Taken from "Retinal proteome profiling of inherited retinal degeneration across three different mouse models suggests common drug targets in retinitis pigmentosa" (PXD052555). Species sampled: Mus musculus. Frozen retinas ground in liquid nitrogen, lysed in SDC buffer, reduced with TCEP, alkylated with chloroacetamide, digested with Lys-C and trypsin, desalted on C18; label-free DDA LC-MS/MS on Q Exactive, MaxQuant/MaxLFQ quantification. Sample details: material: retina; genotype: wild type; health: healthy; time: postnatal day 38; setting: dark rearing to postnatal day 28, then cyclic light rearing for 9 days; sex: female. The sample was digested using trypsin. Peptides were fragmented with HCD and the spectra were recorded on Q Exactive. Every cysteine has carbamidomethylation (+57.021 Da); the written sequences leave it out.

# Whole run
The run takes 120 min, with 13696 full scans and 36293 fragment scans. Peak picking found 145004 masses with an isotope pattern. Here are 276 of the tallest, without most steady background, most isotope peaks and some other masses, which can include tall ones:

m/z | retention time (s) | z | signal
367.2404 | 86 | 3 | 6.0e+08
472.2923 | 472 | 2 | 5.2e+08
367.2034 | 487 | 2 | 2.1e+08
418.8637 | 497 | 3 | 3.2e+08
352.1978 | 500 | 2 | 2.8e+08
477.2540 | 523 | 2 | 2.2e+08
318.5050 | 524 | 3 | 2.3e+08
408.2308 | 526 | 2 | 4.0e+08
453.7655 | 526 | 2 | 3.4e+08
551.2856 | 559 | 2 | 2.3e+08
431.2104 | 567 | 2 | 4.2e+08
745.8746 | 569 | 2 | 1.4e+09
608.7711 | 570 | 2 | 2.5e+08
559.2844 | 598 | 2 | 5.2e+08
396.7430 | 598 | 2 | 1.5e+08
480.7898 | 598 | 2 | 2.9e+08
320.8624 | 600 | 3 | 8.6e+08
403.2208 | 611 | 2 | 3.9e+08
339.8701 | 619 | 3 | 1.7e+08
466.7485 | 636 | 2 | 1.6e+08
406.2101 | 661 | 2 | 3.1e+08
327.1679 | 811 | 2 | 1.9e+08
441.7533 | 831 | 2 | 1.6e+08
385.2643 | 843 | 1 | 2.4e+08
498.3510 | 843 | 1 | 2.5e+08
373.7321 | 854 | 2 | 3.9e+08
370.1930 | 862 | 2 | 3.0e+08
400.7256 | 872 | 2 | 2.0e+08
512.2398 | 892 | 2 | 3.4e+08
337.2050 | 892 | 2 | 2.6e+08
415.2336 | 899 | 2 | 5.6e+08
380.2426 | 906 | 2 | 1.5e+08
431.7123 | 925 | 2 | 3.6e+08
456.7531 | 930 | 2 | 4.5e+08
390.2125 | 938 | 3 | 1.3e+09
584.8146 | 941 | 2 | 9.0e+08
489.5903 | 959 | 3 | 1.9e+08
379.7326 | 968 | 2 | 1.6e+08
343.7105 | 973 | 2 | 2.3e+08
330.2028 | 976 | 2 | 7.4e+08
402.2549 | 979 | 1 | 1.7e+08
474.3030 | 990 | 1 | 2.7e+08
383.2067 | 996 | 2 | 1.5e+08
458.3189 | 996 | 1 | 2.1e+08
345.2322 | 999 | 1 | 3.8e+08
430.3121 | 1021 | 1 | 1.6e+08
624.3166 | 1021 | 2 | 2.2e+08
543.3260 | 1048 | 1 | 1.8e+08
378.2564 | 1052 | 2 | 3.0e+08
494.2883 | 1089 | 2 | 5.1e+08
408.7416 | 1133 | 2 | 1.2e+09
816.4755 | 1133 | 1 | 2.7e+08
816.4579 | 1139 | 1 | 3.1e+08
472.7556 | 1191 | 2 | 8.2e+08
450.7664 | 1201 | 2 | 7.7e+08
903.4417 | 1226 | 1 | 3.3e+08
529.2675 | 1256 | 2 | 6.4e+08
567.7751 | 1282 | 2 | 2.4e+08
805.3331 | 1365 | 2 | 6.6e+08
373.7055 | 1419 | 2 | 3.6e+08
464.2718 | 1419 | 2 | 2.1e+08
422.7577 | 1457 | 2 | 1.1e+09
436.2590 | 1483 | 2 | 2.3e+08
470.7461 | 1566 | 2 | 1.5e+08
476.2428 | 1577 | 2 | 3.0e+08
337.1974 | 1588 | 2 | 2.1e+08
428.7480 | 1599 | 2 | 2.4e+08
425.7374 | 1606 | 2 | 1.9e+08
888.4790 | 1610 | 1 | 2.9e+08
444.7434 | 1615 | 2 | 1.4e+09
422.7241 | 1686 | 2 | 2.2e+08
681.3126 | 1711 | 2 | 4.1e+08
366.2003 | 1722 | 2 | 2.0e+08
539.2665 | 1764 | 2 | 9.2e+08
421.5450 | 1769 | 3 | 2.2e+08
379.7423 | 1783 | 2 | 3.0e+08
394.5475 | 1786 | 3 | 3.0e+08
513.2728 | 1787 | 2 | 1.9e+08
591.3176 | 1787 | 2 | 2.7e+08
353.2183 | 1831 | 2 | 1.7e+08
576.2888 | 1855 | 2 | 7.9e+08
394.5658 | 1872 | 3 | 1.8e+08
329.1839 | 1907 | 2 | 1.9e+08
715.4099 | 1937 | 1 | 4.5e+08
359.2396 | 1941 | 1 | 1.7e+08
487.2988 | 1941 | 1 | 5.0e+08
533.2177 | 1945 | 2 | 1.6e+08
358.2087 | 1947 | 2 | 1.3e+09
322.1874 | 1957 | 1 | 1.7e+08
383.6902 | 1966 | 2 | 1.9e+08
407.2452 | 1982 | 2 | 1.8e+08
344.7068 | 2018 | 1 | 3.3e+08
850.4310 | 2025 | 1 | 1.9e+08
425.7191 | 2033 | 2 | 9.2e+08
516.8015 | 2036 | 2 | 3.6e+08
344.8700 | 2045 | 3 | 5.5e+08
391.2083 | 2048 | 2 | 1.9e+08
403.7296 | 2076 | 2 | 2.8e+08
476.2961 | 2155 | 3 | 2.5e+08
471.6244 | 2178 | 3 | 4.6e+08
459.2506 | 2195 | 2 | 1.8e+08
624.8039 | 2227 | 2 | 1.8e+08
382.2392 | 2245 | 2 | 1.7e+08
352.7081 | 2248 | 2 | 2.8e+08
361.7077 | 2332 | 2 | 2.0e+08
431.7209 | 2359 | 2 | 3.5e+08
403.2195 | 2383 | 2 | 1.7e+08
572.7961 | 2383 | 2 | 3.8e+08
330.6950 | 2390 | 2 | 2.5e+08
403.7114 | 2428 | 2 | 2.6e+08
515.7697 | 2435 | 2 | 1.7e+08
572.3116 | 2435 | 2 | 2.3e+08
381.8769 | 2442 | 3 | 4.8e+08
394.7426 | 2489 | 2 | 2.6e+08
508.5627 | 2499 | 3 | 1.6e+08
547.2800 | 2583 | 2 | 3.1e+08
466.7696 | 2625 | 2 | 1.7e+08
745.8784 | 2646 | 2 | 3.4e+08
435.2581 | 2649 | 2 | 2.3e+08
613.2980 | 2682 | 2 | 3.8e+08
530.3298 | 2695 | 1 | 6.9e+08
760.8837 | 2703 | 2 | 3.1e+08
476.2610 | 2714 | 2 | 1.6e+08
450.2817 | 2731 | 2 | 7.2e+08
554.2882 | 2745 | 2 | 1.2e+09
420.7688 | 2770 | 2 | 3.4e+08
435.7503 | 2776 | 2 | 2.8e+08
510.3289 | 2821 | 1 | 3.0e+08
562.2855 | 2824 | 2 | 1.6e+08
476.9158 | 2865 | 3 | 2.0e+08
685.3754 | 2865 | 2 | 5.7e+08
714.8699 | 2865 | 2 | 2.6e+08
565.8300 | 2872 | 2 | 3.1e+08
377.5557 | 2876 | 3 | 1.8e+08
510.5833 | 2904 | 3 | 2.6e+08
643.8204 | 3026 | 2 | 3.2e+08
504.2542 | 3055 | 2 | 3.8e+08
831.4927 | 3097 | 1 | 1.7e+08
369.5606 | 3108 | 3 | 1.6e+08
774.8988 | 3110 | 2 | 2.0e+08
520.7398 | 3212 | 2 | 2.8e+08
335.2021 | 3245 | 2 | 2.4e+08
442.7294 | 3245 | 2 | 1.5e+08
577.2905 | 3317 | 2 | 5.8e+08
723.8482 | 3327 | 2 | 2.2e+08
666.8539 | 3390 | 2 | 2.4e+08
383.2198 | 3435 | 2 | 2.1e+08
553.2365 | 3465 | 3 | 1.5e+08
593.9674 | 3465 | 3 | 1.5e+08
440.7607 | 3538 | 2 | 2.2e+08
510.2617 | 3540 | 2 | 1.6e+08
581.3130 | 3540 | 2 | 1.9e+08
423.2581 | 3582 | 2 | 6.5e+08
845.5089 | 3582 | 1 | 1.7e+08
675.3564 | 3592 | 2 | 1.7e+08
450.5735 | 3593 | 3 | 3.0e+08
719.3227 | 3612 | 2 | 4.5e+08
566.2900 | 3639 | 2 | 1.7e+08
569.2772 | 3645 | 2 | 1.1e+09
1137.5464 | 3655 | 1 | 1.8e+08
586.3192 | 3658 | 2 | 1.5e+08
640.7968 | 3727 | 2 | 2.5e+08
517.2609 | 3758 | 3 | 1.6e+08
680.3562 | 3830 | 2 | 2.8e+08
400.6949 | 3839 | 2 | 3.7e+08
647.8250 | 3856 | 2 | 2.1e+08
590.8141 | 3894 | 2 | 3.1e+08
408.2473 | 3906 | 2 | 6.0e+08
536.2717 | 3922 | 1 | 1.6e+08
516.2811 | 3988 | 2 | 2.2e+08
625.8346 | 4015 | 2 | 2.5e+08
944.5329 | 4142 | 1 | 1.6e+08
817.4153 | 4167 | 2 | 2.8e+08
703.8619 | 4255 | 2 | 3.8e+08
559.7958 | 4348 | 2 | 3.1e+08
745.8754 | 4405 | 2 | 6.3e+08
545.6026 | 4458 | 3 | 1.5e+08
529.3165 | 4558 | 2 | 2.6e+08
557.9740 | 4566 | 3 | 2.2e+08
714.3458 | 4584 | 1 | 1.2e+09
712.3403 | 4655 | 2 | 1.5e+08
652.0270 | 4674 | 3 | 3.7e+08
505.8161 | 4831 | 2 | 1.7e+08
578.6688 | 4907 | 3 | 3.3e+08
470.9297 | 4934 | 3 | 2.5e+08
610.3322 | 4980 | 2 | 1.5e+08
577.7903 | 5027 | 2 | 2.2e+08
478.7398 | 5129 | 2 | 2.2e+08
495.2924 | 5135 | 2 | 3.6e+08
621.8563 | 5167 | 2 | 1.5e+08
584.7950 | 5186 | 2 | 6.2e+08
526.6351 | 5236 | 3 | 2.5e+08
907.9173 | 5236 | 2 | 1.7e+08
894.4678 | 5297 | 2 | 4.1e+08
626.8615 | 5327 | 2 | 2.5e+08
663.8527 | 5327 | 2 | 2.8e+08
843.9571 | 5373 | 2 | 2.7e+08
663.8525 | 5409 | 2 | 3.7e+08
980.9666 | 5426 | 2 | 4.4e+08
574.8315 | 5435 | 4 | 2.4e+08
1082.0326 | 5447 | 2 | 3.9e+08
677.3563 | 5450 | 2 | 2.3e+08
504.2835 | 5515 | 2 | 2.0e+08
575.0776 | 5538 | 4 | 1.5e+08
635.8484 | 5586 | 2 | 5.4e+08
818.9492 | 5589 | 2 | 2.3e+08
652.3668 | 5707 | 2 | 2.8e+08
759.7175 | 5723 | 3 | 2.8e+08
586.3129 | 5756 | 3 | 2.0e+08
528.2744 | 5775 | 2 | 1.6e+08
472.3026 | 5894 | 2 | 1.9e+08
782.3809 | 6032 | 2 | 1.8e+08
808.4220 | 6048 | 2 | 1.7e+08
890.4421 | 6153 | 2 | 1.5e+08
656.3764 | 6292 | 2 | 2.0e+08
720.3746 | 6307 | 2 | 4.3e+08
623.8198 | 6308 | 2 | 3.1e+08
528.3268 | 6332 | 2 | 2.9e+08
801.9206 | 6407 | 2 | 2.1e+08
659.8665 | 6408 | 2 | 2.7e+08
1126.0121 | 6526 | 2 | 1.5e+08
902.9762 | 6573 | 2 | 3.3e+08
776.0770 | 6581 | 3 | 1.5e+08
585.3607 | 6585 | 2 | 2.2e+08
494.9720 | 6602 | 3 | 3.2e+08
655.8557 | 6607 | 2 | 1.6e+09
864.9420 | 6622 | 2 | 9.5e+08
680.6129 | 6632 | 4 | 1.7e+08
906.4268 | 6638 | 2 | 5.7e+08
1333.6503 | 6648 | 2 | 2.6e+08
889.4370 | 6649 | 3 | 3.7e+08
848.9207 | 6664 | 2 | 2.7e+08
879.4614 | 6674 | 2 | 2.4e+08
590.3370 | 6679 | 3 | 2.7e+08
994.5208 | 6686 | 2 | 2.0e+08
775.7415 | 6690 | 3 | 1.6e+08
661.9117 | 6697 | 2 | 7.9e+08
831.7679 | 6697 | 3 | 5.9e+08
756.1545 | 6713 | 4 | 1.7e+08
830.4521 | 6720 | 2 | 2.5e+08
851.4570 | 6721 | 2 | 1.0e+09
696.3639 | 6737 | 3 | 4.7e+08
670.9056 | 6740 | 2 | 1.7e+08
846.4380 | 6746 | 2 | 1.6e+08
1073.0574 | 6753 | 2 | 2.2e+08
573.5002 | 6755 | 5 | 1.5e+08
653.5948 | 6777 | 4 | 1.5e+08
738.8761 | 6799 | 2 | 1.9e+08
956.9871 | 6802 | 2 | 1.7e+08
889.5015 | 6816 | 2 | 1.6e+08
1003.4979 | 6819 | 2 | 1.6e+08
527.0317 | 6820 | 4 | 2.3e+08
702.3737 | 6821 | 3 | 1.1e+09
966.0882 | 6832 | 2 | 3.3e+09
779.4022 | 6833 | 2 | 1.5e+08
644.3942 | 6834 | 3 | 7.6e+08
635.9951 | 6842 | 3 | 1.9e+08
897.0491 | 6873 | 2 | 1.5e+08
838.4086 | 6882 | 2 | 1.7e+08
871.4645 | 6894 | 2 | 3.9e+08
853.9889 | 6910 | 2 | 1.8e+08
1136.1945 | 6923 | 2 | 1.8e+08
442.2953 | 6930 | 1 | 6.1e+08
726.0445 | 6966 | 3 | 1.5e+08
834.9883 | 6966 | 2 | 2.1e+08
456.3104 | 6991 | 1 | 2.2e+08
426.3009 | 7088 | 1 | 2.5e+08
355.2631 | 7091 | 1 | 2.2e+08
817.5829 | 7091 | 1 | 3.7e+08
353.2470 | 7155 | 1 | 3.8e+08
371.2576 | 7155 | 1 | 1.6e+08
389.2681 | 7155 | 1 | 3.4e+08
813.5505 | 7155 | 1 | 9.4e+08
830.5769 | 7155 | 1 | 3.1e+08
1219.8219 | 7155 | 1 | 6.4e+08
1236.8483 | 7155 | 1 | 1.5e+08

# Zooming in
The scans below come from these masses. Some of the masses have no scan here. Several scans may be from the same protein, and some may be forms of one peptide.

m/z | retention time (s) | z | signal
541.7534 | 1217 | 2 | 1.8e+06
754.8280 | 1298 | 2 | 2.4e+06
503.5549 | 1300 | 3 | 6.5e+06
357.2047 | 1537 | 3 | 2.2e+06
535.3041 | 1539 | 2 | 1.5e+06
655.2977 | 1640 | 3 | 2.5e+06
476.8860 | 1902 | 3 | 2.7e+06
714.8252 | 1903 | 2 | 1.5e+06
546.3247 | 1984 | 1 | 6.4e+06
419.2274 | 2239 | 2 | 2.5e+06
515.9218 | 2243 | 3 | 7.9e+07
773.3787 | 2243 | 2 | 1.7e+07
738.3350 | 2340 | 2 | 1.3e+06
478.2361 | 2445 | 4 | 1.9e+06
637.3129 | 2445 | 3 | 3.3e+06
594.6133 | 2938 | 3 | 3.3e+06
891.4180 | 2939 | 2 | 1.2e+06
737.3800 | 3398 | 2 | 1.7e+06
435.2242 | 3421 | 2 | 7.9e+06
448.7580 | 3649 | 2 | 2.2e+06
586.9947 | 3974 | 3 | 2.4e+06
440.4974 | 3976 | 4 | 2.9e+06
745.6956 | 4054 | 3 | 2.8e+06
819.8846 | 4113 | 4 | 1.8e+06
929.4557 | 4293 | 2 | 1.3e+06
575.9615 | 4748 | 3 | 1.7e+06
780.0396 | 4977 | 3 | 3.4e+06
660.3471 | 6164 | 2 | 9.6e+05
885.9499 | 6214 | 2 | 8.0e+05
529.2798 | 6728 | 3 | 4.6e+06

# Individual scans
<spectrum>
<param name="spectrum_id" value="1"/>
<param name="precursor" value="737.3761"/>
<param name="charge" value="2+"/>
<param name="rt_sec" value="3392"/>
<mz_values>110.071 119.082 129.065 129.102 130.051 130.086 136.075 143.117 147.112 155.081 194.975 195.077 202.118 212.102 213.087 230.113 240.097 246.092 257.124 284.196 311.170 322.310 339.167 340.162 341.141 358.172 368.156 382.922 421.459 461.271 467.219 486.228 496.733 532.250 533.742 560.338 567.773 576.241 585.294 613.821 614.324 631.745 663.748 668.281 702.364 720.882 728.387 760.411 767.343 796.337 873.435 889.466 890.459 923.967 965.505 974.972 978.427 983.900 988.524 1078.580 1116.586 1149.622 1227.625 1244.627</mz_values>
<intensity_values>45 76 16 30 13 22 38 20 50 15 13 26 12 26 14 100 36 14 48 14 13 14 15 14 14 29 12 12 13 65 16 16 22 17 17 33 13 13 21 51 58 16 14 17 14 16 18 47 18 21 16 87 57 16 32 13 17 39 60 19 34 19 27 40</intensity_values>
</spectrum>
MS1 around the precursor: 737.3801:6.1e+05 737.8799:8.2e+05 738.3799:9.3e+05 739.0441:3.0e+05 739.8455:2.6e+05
Annotation: 129.10 [y1-H2O], 130.09 [y1-NH3], 147.11 [y1], 202.12 [a2], 212.10 [b2-H2O], 213.09 [b2-NH3], 230.11 [b2], 257.12 [internal QQ], 340.16 [b3-H2O], 341.14 [b3-NH3], 358.17 [b3], 461.27 [y4], 486.23 [b4], 560.34 [y5], 585.29 [b5], 613.82 [y11-H2O++], 614.32 [y11-NH3++], 728.39 [precursor-H2O++], 760.41 [y7], 889.47 [y8], 988.52 [y9], 1116.59 [y10], 1227.63 [y11-NH3], 1244.63 [y11]
ID: TQQQVEAEVSNIK
Confidence: probable
Protein: COP9 signalosome complex subunit 7b (Cops7b, Q8BV13)

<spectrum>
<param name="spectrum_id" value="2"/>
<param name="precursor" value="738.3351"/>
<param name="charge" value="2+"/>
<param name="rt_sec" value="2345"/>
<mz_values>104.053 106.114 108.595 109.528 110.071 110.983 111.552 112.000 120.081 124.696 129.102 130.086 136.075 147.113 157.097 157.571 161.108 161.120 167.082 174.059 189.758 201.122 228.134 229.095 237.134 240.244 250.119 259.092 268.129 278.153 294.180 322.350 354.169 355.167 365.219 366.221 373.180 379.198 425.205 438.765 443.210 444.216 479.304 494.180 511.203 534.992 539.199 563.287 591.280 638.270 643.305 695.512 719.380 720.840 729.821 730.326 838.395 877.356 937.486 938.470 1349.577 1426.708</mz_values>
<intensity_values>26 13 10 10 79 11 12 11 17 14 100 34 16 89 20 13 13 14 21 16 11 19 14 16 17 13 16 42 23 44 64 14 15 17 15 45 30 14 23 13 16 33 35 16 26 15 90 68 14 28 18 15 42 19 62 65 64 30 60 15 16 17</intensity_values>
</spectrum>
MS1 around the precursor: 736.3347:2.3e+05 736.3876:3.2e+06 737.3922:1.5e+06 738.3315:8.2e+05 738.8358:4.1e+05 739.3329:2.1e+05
Annotation: 104.05 [imm M], 110.07 [imm H], 129.10 [y1-H2O], 130.09 [y1-NH3], 147.11 [y1], 174.06 [b1], 278.15 [y2], 379.20 [y3], 539.20 [b4], 563.29 [y5], 638.27 [b5], 643.31 [y12-NH3++], 729.82 [precursor-NH3++], 730.33 [precursor-NH3++ isotope], 838.40 [y8]
ID: [Acetyl]-MNNHVSSTPSTMK
Confidence: secure
Protein: Fatty acid CoA ligase Acsl3 (Acsl3, Q9CZW4)

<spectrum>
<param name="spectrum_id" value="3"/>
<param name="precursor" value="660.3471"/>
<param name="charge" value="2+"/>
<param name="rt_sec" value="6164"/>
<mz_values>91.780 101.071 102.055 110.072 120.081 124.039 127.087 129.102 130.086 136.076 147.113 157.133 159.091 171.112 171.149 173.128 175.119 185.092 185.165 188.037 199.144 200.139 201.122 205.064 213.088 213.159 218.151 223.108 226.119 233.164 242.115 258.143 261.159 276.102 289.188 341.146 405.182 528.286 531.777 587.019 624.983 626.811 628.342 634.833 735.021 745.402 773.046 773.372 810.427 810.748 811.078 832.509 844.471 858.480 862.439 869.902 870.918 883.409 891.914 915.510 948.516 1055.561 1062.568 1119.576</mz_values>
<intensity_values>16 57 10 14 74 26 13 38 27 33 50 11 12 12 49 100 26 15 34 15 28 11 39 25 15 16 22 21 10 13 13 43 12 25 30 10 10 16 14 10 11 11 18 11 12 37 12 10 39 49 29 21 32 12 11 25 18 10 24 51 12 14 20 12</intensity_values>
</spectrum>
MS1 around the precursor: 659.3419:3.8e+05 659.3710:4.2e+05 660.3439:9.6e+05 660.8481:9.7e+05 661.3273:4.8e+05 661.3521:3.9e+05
Annotation: 102.06 [imm E], 129.10 [y1-H2O], 130.09 [y1-NH3], 147.11 [y1], 173.13 [a2], 200.14 [y2-H2O], 201.12 [b2], 218.15 [y2], 258.14 [b3], 276.10 [internal GM[Oxidation]A], 289.19 [y3], 405.18 [b4], 531.78 [y10++], 745.40 [y7], 844.47 [y8], 915.51 [y9], 1062.57 [y10], 1119.58 [y11]
ID: SLGM[Oxidation]AVEDLVAAK
Confidence: secure
Protein: Ketimine reductase mu-crystallin (Crym, O54983)

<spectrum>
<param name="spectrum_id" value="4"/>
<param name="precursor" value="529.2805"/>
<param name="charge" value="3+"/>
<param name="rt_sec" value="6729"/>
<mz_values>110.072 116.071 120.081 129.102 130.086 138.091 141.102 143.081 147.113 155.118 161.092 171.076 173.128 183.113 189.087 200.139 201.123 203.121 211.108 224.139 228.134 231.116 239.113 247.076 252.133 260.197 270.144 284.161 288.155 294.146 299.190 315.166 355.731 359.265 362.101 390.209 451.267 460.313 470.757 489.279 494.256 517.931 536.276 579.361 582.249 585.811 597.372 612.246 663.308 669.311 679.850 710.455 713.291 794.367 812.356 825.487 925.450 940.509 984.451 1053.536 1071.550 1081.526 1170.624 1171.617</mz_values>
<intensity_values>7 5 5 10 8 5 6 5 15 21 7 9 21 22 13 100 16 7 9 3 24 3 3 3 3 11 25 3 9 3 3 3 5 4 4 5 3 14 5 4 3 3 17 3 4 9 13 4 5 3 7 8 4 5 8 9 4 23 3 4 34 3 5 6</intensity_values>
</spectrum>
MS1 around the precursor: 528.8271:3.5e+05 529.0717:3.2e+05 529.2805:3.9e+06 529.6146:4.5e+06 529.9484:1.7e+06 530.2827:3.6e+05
Annotation: 110.07 [imm H], 129.10 [y1-H2O], 130.09 [y1-NH3], 147.11 [y1], 161.09 [internal ST-CO], 171.08 [internal ST-H2O], 173.13 [internal LS-CO], 183.11 [internal LS-H2O], 189.09 [internal ST], 200.14 [a2], 201.12 [internal LS], 203.12 [internal VM-CO], 211.11 [b2-NH3], 228.13 [b2], 231.12 [internal VM], 239.11 [internal HT], 247.08 [internal MD], 260.20 [y2], 270.14 [internal STV-H2O], 288.16 [internal STV], 299.19 [y5++], 315.17 [b3], 355.73 [y6++], 359.27 [y3], 362.10 [internal MDD], 451.27 [internal IHTV], 460.31 [y4], 470.76 [y8++], 536.28 [y9++], 579.36 [y5-H2O], 585.81 [y10++], 597.37 [y5], 679.85 [y12++], 710.46 [y6], 825.49 [y7], 940.51 [y8], 1053.54 [y9-H2O], 1071.55 [y9], 1170.62 [y10]
ID: NLSTVMDDIHTVLK
Confidence: secure
Protein: Cell division cycle and apoptosis regulator protein 1 (Ccar1, Q8CH18)

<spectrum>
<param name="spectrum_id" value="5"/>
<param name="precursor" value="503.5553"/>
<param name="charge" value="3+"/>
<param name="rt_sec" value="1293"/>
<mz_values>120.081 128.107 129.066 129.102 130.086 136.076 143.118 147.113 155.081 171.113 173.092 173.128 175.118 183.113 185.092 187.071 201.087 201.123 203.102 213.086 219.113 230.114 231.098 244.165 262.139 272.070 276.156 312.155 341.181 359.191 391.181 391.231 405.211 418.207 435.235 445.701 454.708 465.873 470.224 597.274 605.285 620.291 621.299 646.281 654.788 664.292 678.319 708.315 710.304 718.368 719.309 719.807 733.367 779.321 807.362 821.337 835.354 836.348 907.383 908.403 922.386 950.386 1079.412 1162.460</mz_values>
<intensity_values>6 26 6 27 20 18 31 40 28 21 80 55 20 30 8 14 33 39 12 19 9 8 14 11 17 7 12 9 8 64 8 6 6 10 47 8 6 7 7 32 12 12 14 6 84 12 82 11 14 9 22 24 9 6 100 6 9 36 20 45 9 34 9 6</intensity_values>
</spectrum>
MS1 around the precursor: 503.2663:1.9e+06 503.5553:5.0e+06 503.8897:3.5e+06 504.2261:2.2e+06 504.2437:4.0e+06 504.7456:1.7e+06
Annotation: 129.10 [y1-H2O], 130.09 [y1-NH3], 136.08 [imm Y], 147.11 [y1], 173.09 [a2], 201.09 [b2], 262.14 [y2], 341.18 [y3-H2O], 359.19 [y3], 470.22 [y4-H2O], 597.27 [y10++], 654.79 [y11++], 708.32 [y6], 710.30 [y12-H2O++], 719.31 [y12++], 719.81 [y12++ isotope]
ID: AEDAREEGYEPDK
Confidence: secure
Protein: Microtubule-associated protein 1B (Map1b, P14873)

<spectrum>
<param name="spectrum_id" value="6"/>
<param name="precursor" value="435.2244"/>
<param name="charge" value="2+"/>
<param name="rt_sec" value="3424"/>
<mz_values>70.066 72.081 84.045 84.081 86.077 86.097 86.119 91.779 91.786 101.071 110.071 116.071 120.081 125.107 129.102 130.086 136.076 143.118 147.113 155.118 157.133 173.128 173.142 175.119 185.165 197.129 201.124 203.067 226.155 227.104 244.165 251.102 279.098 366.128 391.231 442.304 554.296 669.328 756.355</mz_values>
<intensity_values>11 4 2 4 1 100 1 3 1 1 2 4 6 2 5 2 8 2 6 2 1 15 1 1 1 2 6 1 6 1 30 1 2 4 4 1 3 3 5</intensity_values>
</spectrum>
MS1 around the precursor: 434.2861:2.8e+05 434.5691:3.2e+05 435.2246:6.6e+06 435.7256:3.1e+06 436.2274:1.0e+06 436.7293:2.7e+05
Annotation: 70.07 [imm P], 84.08 [imm K-NH3], 86.10 [imm L/I], 120.08 [imm F], 129.10 [y1-H2O], 130.09 [y1-NH3], 136.08 [imm Y], 147.11 [y1], 173.13 [a2], 201.12 [b2], 203.07 [internal SD], 226.16 [y2-H2O], 244.17 [y2], 251.10 [internal DY-CO], 279.10 [internal DY], 366.13 [internal SDY], 391.23 [y3], 554.30 [y4], 669.33 [y5], 756.36 [y6]
ID: LSDYFPK
Confidence: secure
Protein: Cytochrome c1, heme protein, mitochondrial (Cyc1, Q9D0M3)

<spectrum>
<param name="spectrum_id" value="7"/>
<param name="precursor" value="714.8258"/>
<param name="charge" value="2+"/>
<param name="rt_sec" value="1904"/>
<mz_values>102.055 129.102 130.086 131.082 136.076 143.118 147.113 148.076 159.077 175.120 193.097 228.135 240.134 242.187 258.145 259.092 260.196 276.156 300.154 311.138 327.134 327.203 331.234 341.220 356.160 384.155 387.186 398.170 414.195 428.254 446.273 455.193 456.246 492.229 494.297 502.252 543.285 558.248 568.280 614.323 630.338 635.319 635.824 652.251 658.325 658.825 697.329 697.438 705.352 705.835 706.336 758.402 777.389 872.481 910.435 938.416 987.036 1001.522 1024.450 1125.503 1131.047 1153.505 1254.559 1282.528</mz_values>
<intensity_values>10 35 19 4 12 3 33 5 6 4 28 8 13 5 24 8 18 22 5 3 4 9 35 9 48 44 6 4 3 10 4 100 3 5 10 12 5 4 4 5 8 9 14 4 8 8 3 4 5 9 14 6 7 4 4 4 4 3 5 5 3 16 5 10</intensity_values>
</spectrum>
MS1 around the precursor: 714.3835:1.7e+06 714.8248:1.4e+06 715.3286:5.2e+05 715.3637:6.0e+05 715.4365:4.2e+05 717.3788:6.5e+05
Annotation: 102.06 [imm E], 129.10 [y1-H2O], 130.09 [y1-NH3], 131.08 [a2], 136.08 [imm Y], 147.11 [y1], 159.08 [b2], 258.15 [y2-H2O], 276.16 [y2], 387.19 [y3-H2O], 428.25 [b4], 492.23 [y4], 543.29 [b5], 614.32 [b6], 652.25 [y5], 777.39 [b7], 1024.45 [b9], 1125.50 [a10], 1153.51 [b10], 1282.53 [b11]
ID: SALRDAYCSEEK
Confidence: secure
Protein: Microtubule-associated protein 1B (Map1b, P14873)

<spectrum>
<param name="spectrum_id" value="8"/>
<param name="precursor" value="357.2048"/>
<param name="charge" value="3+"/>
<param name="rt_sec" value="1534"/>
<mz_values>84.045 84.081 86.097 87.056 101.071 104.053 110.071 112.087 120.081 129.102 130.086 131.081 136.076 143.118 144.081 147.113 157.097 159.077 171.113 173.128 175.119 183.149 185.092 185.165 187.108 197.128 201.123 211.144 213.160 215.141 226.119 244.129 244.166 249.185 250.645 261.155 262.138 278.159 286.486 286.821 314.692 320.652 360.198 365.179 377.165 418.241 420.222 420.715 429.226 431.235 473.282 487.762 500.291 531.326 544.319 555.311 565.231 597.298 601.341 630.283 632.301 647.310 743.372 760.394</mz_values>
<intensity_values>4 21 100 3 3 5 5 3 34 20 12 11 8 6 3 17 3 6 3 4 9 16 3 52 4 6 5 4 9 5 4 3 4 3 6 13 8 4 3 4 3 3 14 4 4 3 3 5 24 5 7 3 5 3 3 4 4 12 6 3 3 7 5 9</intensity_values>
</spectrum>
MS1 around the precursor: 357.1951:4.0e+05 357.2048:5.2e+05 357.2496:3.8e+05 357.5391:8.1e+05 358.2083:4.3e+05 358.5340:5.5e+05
Annotation: 84.08 [imm K-NH3], 86.10 [imm L/I], 87.06 [imm N], 112.09 [imm R-NH3], 129.10 [y1-H2O], 130.09 [y1-NH3], 131.08 [y2++], 147.11 [y1], 183.15 [internal IP-CO], 185.17 [a2], 211.14 [internal IP], 213.16 [b2], 244.13 [y2-NH3], 261.16 [y2], 286.49 [y7+++], 286.82 [y7+++ isotope], 420.22 [y7-H2O++], 420.72 [y7-NH3++], 429.23 [y7++], 597.30 [internal PLDRD], 630.28 [y5-NH3], 647.31 [y5], 743.37 [y6-NH3], 760.39 [y6]
ID: VIPLDRDNK
Confidence: secure
Protein: DNA damage-binding protein 1 (Ddb1, Q3U1J4)

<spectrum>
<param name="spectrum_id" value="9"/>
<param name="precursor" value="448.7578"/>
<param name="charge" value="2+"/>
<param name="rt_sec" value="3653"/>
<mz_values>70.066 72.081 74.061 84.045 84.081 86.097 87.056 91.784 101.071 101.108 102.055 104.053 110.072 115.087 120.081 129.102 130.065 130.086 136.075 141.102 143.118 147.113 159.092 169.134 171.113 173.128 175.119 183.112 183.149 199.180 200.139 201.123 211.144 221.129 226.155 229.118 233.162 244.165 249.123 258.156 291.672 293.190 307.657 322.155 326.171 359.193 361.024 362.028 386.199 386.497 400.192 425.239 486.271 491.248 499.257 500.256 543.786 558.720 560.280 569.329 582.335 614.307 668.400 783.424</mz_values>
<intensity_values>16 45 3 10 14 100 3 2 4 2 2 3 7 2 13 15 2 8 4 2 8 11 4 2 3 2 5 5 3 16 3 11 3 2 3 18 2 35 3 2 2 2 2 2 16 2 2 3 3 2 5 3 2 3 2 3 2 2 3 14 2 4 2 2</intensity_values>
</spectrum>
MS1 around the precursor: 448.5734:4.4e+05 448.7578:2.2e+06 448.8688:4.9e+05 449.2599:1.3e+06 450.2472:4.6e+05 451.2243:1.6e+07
Annotation: 70.07 [imm P], 72.08 [imm V], 84.08 [imm K-NH3], 86.10 [imm L/I], 101.11 [imm K], 129.10 [y1-H2O], 130.09 [y1-NH3], 147.11 [y1], 183.15 [internal PL-CO], 201.12 [a2], 211.14 [internal PL], 226.16 [y2-H2O], 229.12 [b2], 244.17 [y2], 326.17 [internal PLD], 359.19 [y3], 425.24 [b4], 569.33 [y5], 668.40 [y6], 783.42 [y7]
ID: LDVPLDPK
Confidence: secure
Protein: a variant or close relative of Neuronal cell adhesion molecule (Nrcam, Q810U4)

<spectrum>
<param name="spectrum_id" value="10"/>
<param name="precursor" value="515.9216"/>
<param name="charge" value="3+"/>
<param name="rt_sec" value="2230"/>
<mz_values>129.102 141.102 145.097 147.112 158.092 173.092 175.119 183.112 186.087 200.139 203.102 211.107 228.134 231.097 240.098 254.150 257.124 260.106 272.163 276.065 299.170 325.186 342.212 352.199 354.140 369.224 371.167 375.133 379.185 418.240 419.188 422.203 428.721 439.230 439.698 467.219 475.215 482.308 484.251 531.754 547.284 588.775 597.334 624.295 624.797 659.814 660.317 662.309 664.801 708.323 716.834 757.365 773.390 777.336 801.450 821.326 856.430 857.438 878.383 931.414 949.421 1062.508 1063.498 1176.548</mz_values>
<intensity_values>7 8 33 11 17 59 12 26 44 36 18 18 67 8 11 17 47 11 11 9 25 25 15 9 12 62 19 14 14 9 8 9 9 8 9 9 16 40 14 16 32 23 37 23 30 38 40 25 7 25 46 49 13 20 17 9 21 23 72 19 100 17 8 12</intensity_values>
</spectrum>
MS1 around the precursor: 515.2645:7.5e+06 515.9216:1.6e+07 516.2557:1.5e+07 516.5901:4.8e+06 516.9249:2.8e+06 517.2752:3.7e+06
Annotation: 129.10 [y1-H2O], 147.11 [y1], 158.09 [internal NA-CO], 186.09 [internal NA], 200.14 [a2], 211.11 [b2-NH3], 228.13 [b2], 257.12 [internal NAA], 299.17 [b3], 352.20 [b4-H2O], 371.17 [internal NAAN], 418.24 [y3], 439.70 [y7++], 467.22 [b5-NH3], 475.22 [y8++], 484.25 [b5], 531.75 [y9++], 547.28 [y4], 588.78 [y10++], 597.33 [b6], 624.30 [y11++], 624.80 [y11++ isotope], 659.81 [y12++], 660.32 [y12++ isotope], 662.31 [y5], 708.32 [y13-NH3++], 716.83 [y13++], 777.34 [y6], 878.38 [y7], 931.41 [y8-H2O], 949.42 [y8], 1062.51 [y9], 1176.55 [y10]
ID: INAANIATDDERDK
Confidence: secure
Protein: Sodium/potassium-transporting ATPase subunit beta-2 (Atp1b2, P14231)
Further peaks fit a co-eluting peptide: TAVCDIPPR (2+), giving 173.09 [b2], 175.12 [y1], 369.22 [y3], 482.31 [y4], 757.37 [y6], 856.43 [y7]

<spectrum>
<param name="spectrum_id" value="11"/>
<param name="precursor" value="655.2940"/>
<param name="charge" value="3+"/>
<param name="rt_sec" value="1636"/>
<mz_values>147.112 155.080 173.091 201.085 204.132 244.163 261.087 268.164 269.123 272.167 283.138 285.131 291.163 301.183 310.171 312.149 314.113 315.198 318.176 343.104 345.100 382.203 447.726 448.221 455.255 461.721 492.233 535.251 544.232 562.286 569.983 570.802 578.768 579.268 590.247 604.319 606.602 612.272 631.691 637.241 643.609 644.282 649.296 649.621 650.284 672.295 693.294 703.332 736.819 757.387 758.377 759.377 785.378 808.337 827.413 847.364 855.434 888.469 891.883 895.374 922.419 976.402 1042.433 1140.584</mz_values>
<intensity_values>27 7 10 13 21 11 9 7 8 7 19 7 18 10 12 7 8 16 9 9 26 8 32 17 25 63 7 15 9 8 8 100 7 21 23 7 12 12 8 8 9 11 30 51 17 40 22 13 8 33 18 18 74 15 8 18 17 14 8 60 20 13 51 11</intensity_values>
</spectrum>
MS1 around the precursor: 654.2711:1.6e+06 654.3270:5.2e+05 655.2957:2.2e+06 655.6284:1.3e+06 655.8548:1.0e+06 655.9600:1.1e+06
Annotation: 147.11 [y1], 204.13 [y2], 269.12 [b2-NH3], 285.13 [internal HF], 291.16 [y3], 461.72 [b7++], 492.23 [y5], 535.25 [b8++], 544.23 [b4], 578.77 [b9++], 579.27 [y6], 590.25 [y11++], 612.27 [y16+++], 649.30 [precursor-H2O+++], 649.62 [precursor-NH3+++], 672.30 [b5], 693.29 [b11++], 736.82 [b12++], 785.38 [b6], 808.34 [y8], 895.37 [y9], 922.42 [b7], 1042.43 [y10]
ID: EREEQIHFSNDSNSSGK
Confidence: secure
Protein: Microtubule-associated protein (Map4, E9PZ43)

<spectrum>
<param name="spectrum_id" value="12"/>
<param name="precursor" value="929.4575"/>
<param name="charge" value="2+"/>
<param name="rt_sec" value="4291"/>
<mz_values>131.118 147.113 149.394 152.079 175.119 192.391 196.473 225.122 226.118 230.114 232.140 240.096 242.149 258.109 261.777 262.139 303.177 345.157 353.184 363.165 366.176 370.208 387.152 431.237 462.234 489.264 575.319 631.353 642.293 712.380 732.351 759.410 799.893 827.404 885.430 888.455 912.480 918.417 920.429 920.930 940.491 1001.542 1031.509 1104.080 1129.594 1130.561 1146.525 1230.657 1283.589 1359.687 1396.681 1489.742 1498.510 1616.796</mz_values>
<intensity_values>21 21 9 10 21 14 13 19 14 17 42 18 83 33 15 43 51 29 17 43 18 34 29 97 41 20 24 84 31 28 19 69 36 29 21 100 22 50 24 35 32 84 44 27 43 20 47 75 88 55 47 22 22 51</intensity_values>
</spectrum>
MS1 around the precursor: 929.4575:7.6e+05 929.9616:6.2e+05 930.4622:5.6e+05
Annotation: 147.11 [y1], 262.14 [y2], 345.16 [b3-H2O], 363.17 [b3], 366.18 [internal LHD], 462.23 [b4], 489.26 [y5], 575.32 [b5], 642.29 [y12++], 712.38 [b6], 732.35 [y7], 827.40 [b7], 918.42 [y9], 920.93 [precursor-NH3++], 940.49 [b8], 1031.51 [y10], 1146.53 [y11], 1283.59 [y12], 1396.68 [y13]
ID: FSQVLHDIGENEGGIDK
Confidence: probable
Protein: 1,4-alpha-glucan-branching enzyme (Gbe1, Q9D6Y9)

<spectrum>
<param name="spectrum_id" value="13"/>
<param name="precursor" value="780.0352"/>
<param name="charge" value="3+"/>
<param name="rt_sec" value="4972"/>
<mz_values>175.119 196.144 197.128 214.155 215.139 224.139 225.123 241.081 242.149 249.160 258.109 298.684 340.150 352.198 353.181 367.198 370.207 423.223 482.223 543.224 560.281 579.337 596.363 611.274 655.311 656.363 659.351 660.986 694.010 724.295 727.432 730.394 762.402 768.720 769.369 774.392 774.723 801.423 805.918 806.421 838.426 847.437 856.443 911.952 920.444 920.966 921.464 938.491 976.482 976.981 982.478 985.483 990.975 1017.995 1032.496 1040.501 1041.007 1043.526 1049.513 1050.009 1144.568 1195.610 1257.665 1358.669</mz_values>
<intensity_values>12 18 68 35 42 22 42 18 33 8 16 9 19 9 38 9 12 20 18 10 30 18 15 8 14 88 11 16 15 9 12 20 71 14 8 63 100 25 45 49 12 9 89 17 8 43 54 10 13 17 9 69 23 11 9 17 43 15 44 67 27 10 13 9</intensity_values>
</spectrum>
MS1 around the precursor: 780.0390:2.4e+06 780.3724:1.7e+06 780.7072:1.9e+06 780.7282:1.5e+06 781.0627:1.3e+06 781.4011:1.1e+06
Annotation: 215.14 [a2], 225.12 [b2-H2O], 340.15 [b3-H2O], 423.22 [y3], 560.28 [y4], 659.35 [y5], 660.99 [y17+++], 730.39 [y6], 801.42 [y7], 990.98 [y17++], 1043.53 [y9], 1144.57 [y10], 1257.67 [y11]
ID: ELDPTNM[Oxidation]TYITNQAAVHFEK
Confidence: probable
Protein: Stress-induced-phosphoprotein 1 (Stip1, Q60864)

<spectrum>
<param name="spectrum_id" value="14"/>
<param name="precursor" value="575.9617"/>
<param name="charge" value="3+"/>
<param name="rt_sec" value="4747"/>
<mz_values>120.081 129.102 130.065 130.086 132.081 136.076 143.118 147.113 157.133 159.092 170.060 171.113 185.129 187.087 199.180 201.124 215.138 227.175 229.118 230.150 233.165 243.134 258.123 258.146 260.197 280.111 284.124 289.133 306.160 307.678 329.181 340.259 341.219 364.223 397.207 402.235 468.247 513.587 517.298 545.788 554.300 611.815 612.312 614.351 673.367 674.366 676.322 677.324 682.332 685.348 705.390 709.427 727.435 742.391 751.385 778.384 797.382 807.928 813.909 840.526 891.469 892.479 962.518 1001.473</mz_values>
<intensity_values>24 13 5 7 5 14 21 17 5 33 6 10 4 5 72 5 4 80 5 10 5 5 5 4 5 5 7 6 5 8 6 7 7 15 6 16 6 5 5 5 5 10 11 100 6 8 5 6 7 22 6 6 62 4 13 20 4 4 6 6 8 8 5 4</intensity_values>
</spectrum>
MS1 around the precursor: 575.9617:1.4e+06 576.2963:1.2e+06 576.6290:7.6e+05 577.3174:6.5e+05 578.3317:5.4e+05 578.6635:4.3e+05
Annotation: 120.08 [imm F], 129.10 [y1-H2O], 130.09 [y1-NH3], 136.08 [imm Y], 143.12 [a2], 147.11 [y1], 159.09 [imm W], 171.11 [b2], 260.20 [y2], 545.79 [y9-NH3++], 554.30 [y9++], 611.82 [y10++], 612.31 [y10++ isotope], 685.35 [y11++], 778.38 [y12++], 813.91 [y13++], 962.52 [y8-NH3]
ID: VAWFDQQNGRTYLK
Confidence: secure
Protein: H1.10 linker histone (H1f10, A0A991ENW0)

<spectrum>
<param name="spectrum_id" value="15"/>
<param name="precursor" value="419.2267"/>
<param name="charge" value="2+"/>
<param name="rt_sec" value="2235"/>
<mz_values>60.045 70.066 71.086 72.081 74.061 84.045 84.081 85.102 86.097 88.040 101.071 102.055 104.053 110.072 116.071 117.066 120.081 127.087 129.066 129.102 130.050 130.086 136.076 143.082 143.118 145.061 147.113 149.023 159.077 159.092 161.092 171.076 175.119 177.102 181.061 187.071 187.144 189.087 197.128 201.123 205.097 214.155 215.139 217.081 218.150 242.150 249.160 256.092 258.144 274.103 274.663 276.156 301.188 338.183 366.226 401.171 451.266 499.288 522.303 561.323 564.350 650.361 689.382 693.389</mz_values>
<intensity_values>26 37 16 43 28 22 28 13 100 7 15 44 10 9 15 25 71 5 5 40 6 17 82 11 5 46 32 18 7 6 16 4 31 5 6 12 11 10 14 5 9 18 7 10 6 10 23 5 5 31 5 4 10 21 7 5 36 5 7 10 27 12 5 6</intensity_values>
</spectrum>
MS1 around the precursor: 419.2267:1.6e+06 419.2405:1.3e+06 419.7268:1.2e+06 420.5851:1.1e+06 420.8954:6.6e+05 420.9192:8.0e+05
Annotation: 60.05 [a1], 84.05 [imm E-H2O], 86.10 [imm L/I], 102.06 [imm E], 117.07 [a2], 136.08 [imm Y], 145.06 [b2], 175.12 [y1], 256.09 [b3-H2O], 274.10 [b3], 338.18 [y2], 451.27 [y3], 564.35 [y4], 693.39 [y5]
ID: SGEILYR
Confidence: secure
Protein: 1,4-alpha-glucan-branching enzyme (Gbe1, Q9D6Y9)

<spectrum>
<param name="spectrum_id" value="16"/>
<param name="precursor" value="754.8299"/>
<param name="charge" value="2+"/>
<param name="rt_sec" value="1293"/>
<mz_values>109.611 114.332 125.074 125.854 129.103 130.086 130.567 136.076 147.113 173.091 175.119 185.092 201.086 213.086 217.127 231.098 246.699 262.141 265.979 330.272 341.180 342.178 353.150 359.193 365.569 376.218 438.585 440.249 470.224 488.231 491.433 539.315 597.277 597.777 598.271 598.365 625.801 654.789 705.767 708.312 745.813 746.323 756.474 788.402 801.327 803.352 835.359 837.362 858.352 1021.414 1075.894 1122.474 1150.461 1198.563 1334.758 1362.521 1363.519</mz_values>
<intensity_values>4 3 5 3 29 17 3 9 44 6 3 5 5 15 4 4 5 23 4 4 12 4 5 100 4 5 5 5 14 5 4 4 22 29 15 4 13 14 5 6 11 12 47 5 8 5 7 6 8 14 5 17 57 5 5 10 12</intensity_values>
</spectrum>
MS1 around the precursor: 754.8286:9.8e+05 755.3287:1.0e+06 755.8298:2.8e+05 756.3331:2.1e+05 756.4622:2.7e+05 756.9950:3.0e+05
The same neutral mass as scan 5, in a different charge state and at about the same time. Recurring here: scan 5's b2, y1, y2, y3, y6, y10++ and y11++.
Annotation: 129.10 [y1-H2O], 130.09 [y1-NH3], 136.08 [imm Y], 147.11 [y1], 173.09 [a2], 185.09 [internal PD-CO], 201.09 [b2], 213.09 [internal PD], 262.14 [y2], 341.18 [y3-H2O], 359.19 [y3], 470.22 [y4-H2O], 488.23 [y4], 597.28 [y10++], 597.78 [y10++ isotope], 654.79 [y11++], 708.31 [y6], 745.81 [precursor-H2O++], 746.32 [precursor-NH3++], 801.33 [b7], 837.36 [y7], 858.35 [b8], 1021.41 [b9], 1150.46 [b10], 1362.52 [b12], 1363.52 [b12 isotope]
ID: AEDAREEGYEPDK
Confidence: secure
Protein: Microtubule-associated protein 1B (Map1b, P14873)

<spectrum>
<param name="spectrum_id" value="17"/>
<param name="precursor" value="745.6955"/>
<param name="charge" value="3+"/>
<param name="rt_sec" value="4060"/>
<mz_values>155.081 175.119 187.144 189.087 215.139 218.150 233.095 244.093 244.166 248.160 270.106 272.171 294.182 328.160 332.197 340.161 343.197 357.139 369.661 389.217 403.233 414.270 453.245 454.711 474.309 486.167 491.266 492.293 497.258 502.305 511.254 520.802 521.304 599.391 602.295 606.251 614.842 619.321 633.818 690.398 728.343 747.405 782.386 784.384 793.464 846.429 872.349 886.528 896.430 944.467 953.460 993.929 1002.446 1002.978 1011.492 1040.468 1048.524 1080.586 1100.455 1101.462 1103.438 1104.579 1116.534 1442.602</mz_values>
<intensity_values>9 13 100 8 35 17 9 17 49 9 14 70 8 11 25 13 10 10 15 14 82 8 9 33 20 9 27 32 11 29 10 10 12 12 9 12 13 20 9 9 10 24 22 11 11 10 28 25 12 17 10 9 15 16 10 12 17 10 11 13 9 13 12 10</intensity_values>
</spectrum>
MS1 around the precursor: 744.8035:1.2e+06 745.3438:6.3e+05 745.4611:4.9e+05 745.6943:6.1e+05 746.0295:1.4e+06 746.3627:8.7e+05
Annotation: 187.14 [a2], 215.14 [b2], 218.15 [y2], 343.20 [b3], 491.27 [y4], 602.30 [y5-NH3], 619.32 [y5], 782.39 [y6], 793.46 [b7], 896.43 [y7], 953.46 [y8], 1002.45 [y18-NH3++], 1040.47 [y9], 1080.59 [b10], 1442.60 [y13]
ID: TLQITHVSEADSGNYQCIAK
Confidence: secure
Protein: Neuronal cell adhesion molecule (Nrcam, Q810U4)

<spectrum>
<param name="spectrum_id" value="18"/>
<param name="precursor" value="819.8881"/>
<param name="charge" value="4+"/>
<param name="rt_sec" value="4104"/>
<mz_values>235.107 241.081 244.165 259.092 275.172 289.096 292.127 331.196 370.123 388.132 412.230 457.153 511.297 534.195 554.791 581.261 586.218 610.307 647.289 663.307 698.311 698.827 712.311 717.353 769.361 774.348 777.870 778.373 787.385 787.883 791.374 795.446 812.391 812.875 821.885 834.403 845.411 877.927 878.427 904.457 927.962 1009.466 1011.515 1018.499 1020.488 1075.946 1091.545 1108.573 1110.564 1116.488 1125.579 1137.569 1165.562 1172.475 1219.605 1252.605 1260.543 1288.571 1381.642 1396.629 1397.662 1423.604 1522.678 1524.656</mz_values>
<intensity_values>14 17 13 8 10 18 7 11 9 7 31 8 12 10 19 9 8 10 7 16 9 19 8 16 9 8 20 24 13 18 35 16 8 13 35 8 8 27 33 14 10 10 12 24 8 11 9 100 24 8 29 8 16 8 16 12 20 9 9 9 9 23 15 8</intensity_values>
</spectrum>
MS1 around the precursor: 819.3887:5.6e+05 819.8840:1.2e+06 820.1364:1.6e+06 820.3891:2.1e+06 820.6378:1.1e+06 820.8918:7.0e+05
Annotation: 235.11 [b2], 275.17 [y2], 289.10 [internal CQ], 292.13 [internal YQ], 412.23 [y3], 511.30 [y4], 554.79 [y10++], 610.31 [y11-NH3++], 712.31 [b13++], 769.36 [y14-NH3++], 777.87 [y14++], 778.37 [y14++ isotope], 795.45 [y7], 812.88 [y15-NH3++], 877.93 [y16++], 878.43 [y16++ isotope], 1011.52 [y9], 1091.55 [y10-NH3], 1108.57 [y10], 1116.49 [b10], 1219.61 [y11-NH3], 1260.54 [b12], 1423.60 [b13], 1522.68 [b14]
ID: AYQETSGHLESGYVISGTCQPSEGNLVHQK
Confidence: probable
Protein: Microtubule-associated protein (Map4, E9PZ43)
Further peaks fit a co-eluting peptide: EEESFNIQNSMSPK (2+), giving 244.17 [y2], 259.09 [b2], 331.20 [y3], 388.13 [b3], 791.37 [y7], 904.46 [y8], 1018.50 [y9], 1165.56 [y10], 1252.61 [y11], 1381.64 [y12]

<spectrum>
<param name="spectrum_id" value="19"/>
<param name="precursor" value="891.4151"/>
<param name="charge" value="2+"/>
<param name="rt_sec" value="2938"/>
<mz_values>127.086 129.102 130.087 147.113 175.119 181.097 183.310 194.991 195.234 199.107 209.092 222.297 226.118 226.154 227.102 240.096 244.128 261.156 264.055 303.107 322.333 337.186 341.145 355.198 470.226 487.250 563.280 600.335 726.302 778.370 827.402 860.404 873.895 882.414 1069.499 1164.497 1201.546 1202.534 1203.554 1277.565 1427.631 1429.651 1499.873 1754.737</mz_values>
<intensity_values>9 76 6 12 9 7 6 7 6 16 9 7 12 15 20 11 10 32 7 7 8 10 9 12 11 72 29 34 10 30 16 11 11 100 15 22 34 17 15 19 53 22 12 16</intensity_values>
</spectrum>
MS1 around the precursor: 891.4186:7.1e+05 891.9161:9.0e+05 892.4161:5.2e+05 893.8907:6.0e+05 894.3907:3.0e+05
Annotation: 129.10 [y1-H2O], 130.09 [y1-NH3], 147.11 [y1], 199.11 [a2], 209.09 [b2-H2O], 226.15 [internal PK], 227.10 [b2], 244.13 [y2-NH3], 261.16 [y2], 337.19 [b3-H2O], 341.15 [internal PEN], 355.20 [b3], 470.23 [y4-NH3], 487.25 [y4], 563.28 [b5-H2O], 600.34 [y5], 778.37 [y13++], 882.41 [precursor-H2O++], 1164.50 [b10-H2O], 1201.55 [y10], 1277.57 [b11-H2O], 1427.63 [y12]
ID: EPKPEPMEEDLPENK
Confidence: secure
Protein: Stress-induced-phosphoprotein 1 (Stip1, Q60864)

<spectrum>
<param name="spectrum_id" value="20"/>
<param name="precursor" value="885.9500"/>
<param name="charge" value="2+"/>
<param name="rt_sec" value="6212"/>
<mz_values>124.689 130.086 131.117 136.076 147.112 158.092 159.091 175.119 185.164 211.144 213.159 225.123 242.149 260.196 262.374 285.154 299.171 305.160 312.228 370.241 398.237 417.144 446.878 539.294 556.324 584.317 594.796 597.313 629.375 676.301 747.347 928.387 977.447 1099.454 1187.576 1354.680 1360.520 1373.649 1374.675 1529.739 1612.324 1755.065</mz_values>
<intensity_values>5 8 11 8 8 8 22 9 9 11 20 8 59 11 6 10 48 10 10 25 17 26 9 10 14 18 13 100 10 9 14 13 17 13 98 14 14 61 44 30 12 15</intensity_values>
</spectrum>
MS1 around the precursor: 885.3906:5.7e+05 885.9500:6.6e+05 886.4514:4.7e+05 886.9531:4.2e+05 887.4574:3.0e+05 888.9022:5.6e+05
Annotation: 130.09 [y1-NH3], 147.11 [y1], 159.09 [imm W], 211.14 [internal PL], 225.12 [b2-NH3], 242.15 [b2], 260.20 [y2], 285.15 [internal QGV], 299.17 [b3], 370.24 [a4], 398.24 [b4], 556.32 [a5], 584.32 [b5], 747.35 [y6], 977.45 [y8], 1187.58 [y10], 1373.65 [y11], 1529.74 [y13]
ID: LQGVWPLTEQEDDLK
Confidence: secure
Protein: Protein PTHB1 (Bbs9, Q811G0)

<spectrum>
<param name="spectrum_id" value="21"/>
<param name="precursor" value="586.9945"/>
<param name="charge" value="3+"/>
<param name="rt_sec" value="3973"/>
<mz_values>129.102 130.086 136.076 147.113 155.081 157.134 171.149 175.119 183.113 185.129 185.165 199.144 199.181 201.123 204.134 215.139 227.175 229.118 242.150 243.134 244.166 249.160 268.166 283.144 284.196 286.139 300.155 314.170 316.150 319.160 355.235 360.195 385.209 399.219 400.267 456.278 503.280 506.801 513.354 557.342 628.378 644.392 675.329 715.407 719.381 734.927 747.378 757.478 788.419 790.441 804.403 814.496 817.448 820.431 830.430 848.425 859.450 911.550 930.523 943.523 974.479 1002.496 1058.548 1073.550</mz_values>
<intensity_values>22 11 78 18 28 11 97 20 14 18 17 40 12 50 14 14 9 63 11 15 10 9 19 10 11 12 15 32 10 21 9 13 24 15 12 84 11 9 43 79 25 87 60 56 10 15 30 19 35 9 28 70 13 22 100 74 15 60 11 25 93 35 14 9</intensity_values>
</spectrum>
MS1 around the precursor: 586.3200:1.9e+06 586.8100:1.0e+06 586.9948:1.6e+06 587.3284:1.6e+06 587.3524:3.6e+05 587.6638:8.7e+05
Annotation: 129.10 [y1-H2O], 130.09 [y1-NH3], 136.08 [imm Y], 147.11 [y1], 244.17 [y2], 268.17 [internal PGL], 400.27 [y3], 456.28 [y8++], 506.80 [y9++], 513.35 [y4], 644.39 [y5], 719.38 [a6], 747.38 [b6], 757.48 [y6], 814.50 [y7], 820.43 [a7], 848.43 [b7], 911.55 [y8], 1002.50 [b9]
ID: YQDRLATPGLMIRPK
Confidence: secure
Protein: Sodium/potassium-transporting ATPase subunit beta-2 (Atp1b2, P14231)
Further peaks fit a co-eluting peptide: LDIDSAPITAR (2+), giving 175.12 [y1], 229.12 [b2], 557.34 [y5], 628.38 [y6], 715.41 [y7], 943.52 [y9], 1058.55 [y10]

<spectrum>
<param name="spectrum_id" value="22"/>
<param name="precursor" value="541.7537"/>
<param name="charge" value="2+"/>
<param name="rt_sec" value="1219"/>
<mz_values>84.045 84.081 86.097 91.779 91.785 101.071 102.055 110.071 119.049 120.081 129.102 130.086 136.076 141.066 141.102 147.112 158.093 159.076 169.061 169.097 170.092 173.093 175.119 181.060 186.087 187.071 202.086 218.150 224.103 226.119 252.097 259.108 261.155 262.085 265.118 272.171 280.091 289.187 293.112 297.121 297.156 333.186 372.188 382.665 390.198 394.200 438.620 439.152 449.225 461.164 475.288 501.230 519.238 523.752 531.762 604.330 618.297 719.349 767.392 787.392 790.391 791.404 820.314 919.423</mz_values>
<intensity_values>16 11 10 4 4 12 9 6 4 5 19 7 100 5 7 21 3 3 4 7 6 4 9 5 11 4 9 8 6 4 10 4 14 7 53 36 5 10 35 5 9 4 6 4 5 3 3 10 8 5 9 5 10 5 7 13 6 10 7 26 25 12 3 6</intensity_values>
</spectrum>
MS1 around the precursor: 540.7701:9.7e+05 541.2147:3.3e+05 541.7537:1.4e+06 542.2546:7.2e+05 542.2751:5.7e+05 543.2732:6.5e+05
Annotation: 84.05 [imm E-H2O], 84.08 [imm K-NH3], 102.06 [imm E], 129.10 [y1-H2O], 130.09 [y1-NH3], 136.08 [imm Y], 147.11 [y1], 173.09 [internal AT], 261.16 [y2], 265.12 [a2], 293.11 [b2], 372.19 [y3-H2O], 390.20 [y3], 501.23 [y4-H2O], 519.24 [y4], 618.30 [y5], 719.35 [y6], 790.39 [y7], 919.42 [y8]
ID: YEATVEENK
Confidence: secure
Protein: c-Myc-binding protein (Mycbp, Q9EQS3)

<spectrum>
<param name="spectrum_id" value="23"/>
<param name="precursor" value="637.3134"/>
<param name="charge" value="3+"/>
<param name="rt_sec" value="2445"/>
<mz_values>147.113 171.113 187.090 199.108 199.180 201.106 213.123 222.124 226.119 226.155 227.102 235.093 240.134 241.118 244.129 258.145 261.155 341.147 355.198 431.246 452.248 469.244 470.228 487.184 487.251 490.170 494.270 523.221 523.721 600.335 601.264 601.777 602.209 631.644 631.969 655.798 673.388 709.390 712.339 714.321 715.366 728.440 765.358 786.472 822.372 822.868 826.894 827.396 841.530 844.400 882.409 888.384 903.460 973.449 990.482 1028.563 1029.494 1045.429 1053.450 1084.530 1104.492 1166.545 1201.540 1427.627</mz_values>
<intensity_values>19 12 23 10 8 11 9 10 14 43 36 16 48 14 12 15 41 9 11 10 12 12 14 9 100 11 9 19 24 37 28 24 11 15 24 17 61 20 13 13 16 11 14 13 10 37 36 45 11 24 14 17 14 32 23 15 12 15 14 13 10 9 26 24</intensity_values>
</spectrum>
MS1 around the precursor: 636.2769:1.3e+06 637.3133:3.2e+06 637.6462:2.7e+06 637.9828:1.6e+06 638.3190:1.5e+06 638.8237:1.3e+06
Against scan 19, the neutral mass is about 128.10 Da heavier. Shared peaks include that scan's y1, y2, y4, y5, y10 and y12. Moved by the same mass: that scan's b2 to 355.20 (b3 here).
Annotation: 147.11 [y1], 187.09 [y3-NH3++], 199.11 [internal EP-CO], 226.16 [internal PK], 227.10 [internal EP], 240.13 [b2-H2O], 241.12 [b2-NH3], 244.13 [y4++], 258.15 [b2], 261.16 [y2], 341.15 [internal PEN], 355.20 [b3], 452.25 [internal EPKP], 469.24 [b8++], 470.23 [y4-NH3], 487.18 [internal EPME], 487.25 [y4], 600.34 [y5], 602.21 [internal PMEED], 631.64 [precursor-NH3+++], 655.80 [b11++], 709.39 [b6], 712.34 [b12++], 714.32 [y12++], 715.37 [y6], 826.89 [y14++], 827.40 [y14++ isotope], 844.40 [y7], 882.41 [b15++], 973.45 [y8], 1104.49 [y9], 1201.54 [y10], 1427.63 [y12]
ID: KEPKPEPMEEDLPENK
Confidence: secure
Protein: Stress-induced-phosphoprotein 1 (Stip1, Q60864)

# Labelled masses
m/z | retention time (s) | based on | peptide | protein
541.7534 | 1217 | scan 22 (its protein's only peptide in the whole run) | YEATVEENK | Mycbp (rests on one peptide)
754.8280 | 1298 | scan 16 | AEDAREEGYEPDK | Map1b
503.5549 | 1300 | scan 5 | AEDAREEGYEPDK | Map1b
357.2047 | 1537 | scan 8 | VIPLDRDNK | Ddb1
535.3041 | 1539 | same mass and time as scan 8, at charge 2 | VIPLDRDNK | Ddb1
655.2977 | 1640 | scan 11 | EREEQIHFSNDSNSSGK | Map4
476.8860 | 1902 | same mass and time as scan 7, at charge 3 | SALRDAYCSEEK | Map1b
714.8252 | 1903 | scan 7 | SALRDAYCSEEK | Map1b
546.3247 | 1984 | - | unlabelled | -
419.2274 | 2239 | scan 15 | SGEILYR | Gbe1
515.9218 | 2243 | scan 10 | INAANIATDDERDK | Atp1b2
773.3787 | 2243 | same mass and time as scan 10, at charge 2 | INAANIATDDERDK | Atp1b2
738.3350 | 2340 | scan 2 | [Acetyl]-MNNHVSSTPSTMK | Acsl3
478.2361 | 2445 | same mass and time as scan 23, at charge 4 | KEPKPEPMEEDLPENK | Stip1
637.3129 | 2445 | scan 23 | KEPKPEPMEEDLPENK | Stip1
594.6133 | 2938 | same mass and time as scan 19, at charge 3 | EPKPEPMEEDLPENK | Stip1
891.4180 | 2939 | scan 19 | EPKPEPMEEDLPENK | Stip1
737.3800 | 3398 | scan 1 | TQQQVEAEVSNIK | Cops7b
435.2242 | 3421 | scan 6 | LSDYFPK | Cyc1
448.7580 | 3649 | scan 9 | LDVPLDPK | a variant or close relative of Nrcam
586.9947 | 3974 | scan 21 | YQDRLATPGLMIRPK | Atp1b2
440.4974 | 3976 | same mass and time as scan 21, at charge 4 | YQDRLATPGLMIRPK | Atp1b2
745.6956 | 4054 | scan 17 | TLQITHVSEADSGNYQCIAK | Nrcam
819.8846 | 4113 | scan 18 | AYQETSGHLESGYVISGTCQPSEGNLVHQK | Map4
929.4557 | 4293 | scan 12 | FSQVLHDIGENEGGIDK | Gbe1
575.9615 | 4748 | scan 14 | VAWFDQQNGRTYLK | H1f10
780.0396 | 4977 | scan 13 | ELDPTNM[Oxidation]TYITNQAAVHFEK | Stip1
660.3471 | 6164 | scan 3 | SLGM[Oxidation]AVEDLVAAK | Crym
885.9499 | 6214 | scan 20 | LQGVWPLTEQEDDLK | Bbs9
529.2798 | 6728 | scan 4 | NLSTVMDDIHTVLK | Ccar1

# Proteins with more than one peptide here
- Scans 5, 7 and 16: 2 peptides of Microtubule-associated protein 1B (Map1b, P14873). These scans cover residues 1023-1035 and 1217-1228 of its 2464 residues.
- Scans 9 and 17: 2 peptides of Neuronal cell adhesion molecule (Nrcam, Q810U4) or of its close relatives.
- Scans 10 and 21: 2 peptides of Sodium/potassium-transporting ATPase subunit beta-2 (Atp1b2, P14231). These scans cover residues 73-87 and 263-276 of its 290 residues.
- Scans 11 and 18: 2 peptides of Microtubule-associated protein (Map4, E9PZ43). These scans cover residues 100-129 and 391-407 of its 933 residues.
- Scans 12 and 15: 2 peptides of 1,4-alpha-glucan-branching enzyme (Gbe1, Q9D6Y9). These scans cover residues 52-68 and 150-156 of its 702 residues.
- Scans 13, 19 and 23: 3 peptides of Stress-induced-phosphoprotein 1 (Stip1, Q60864). These scans cover residues 207-222 and 253-272 of its 543 residues.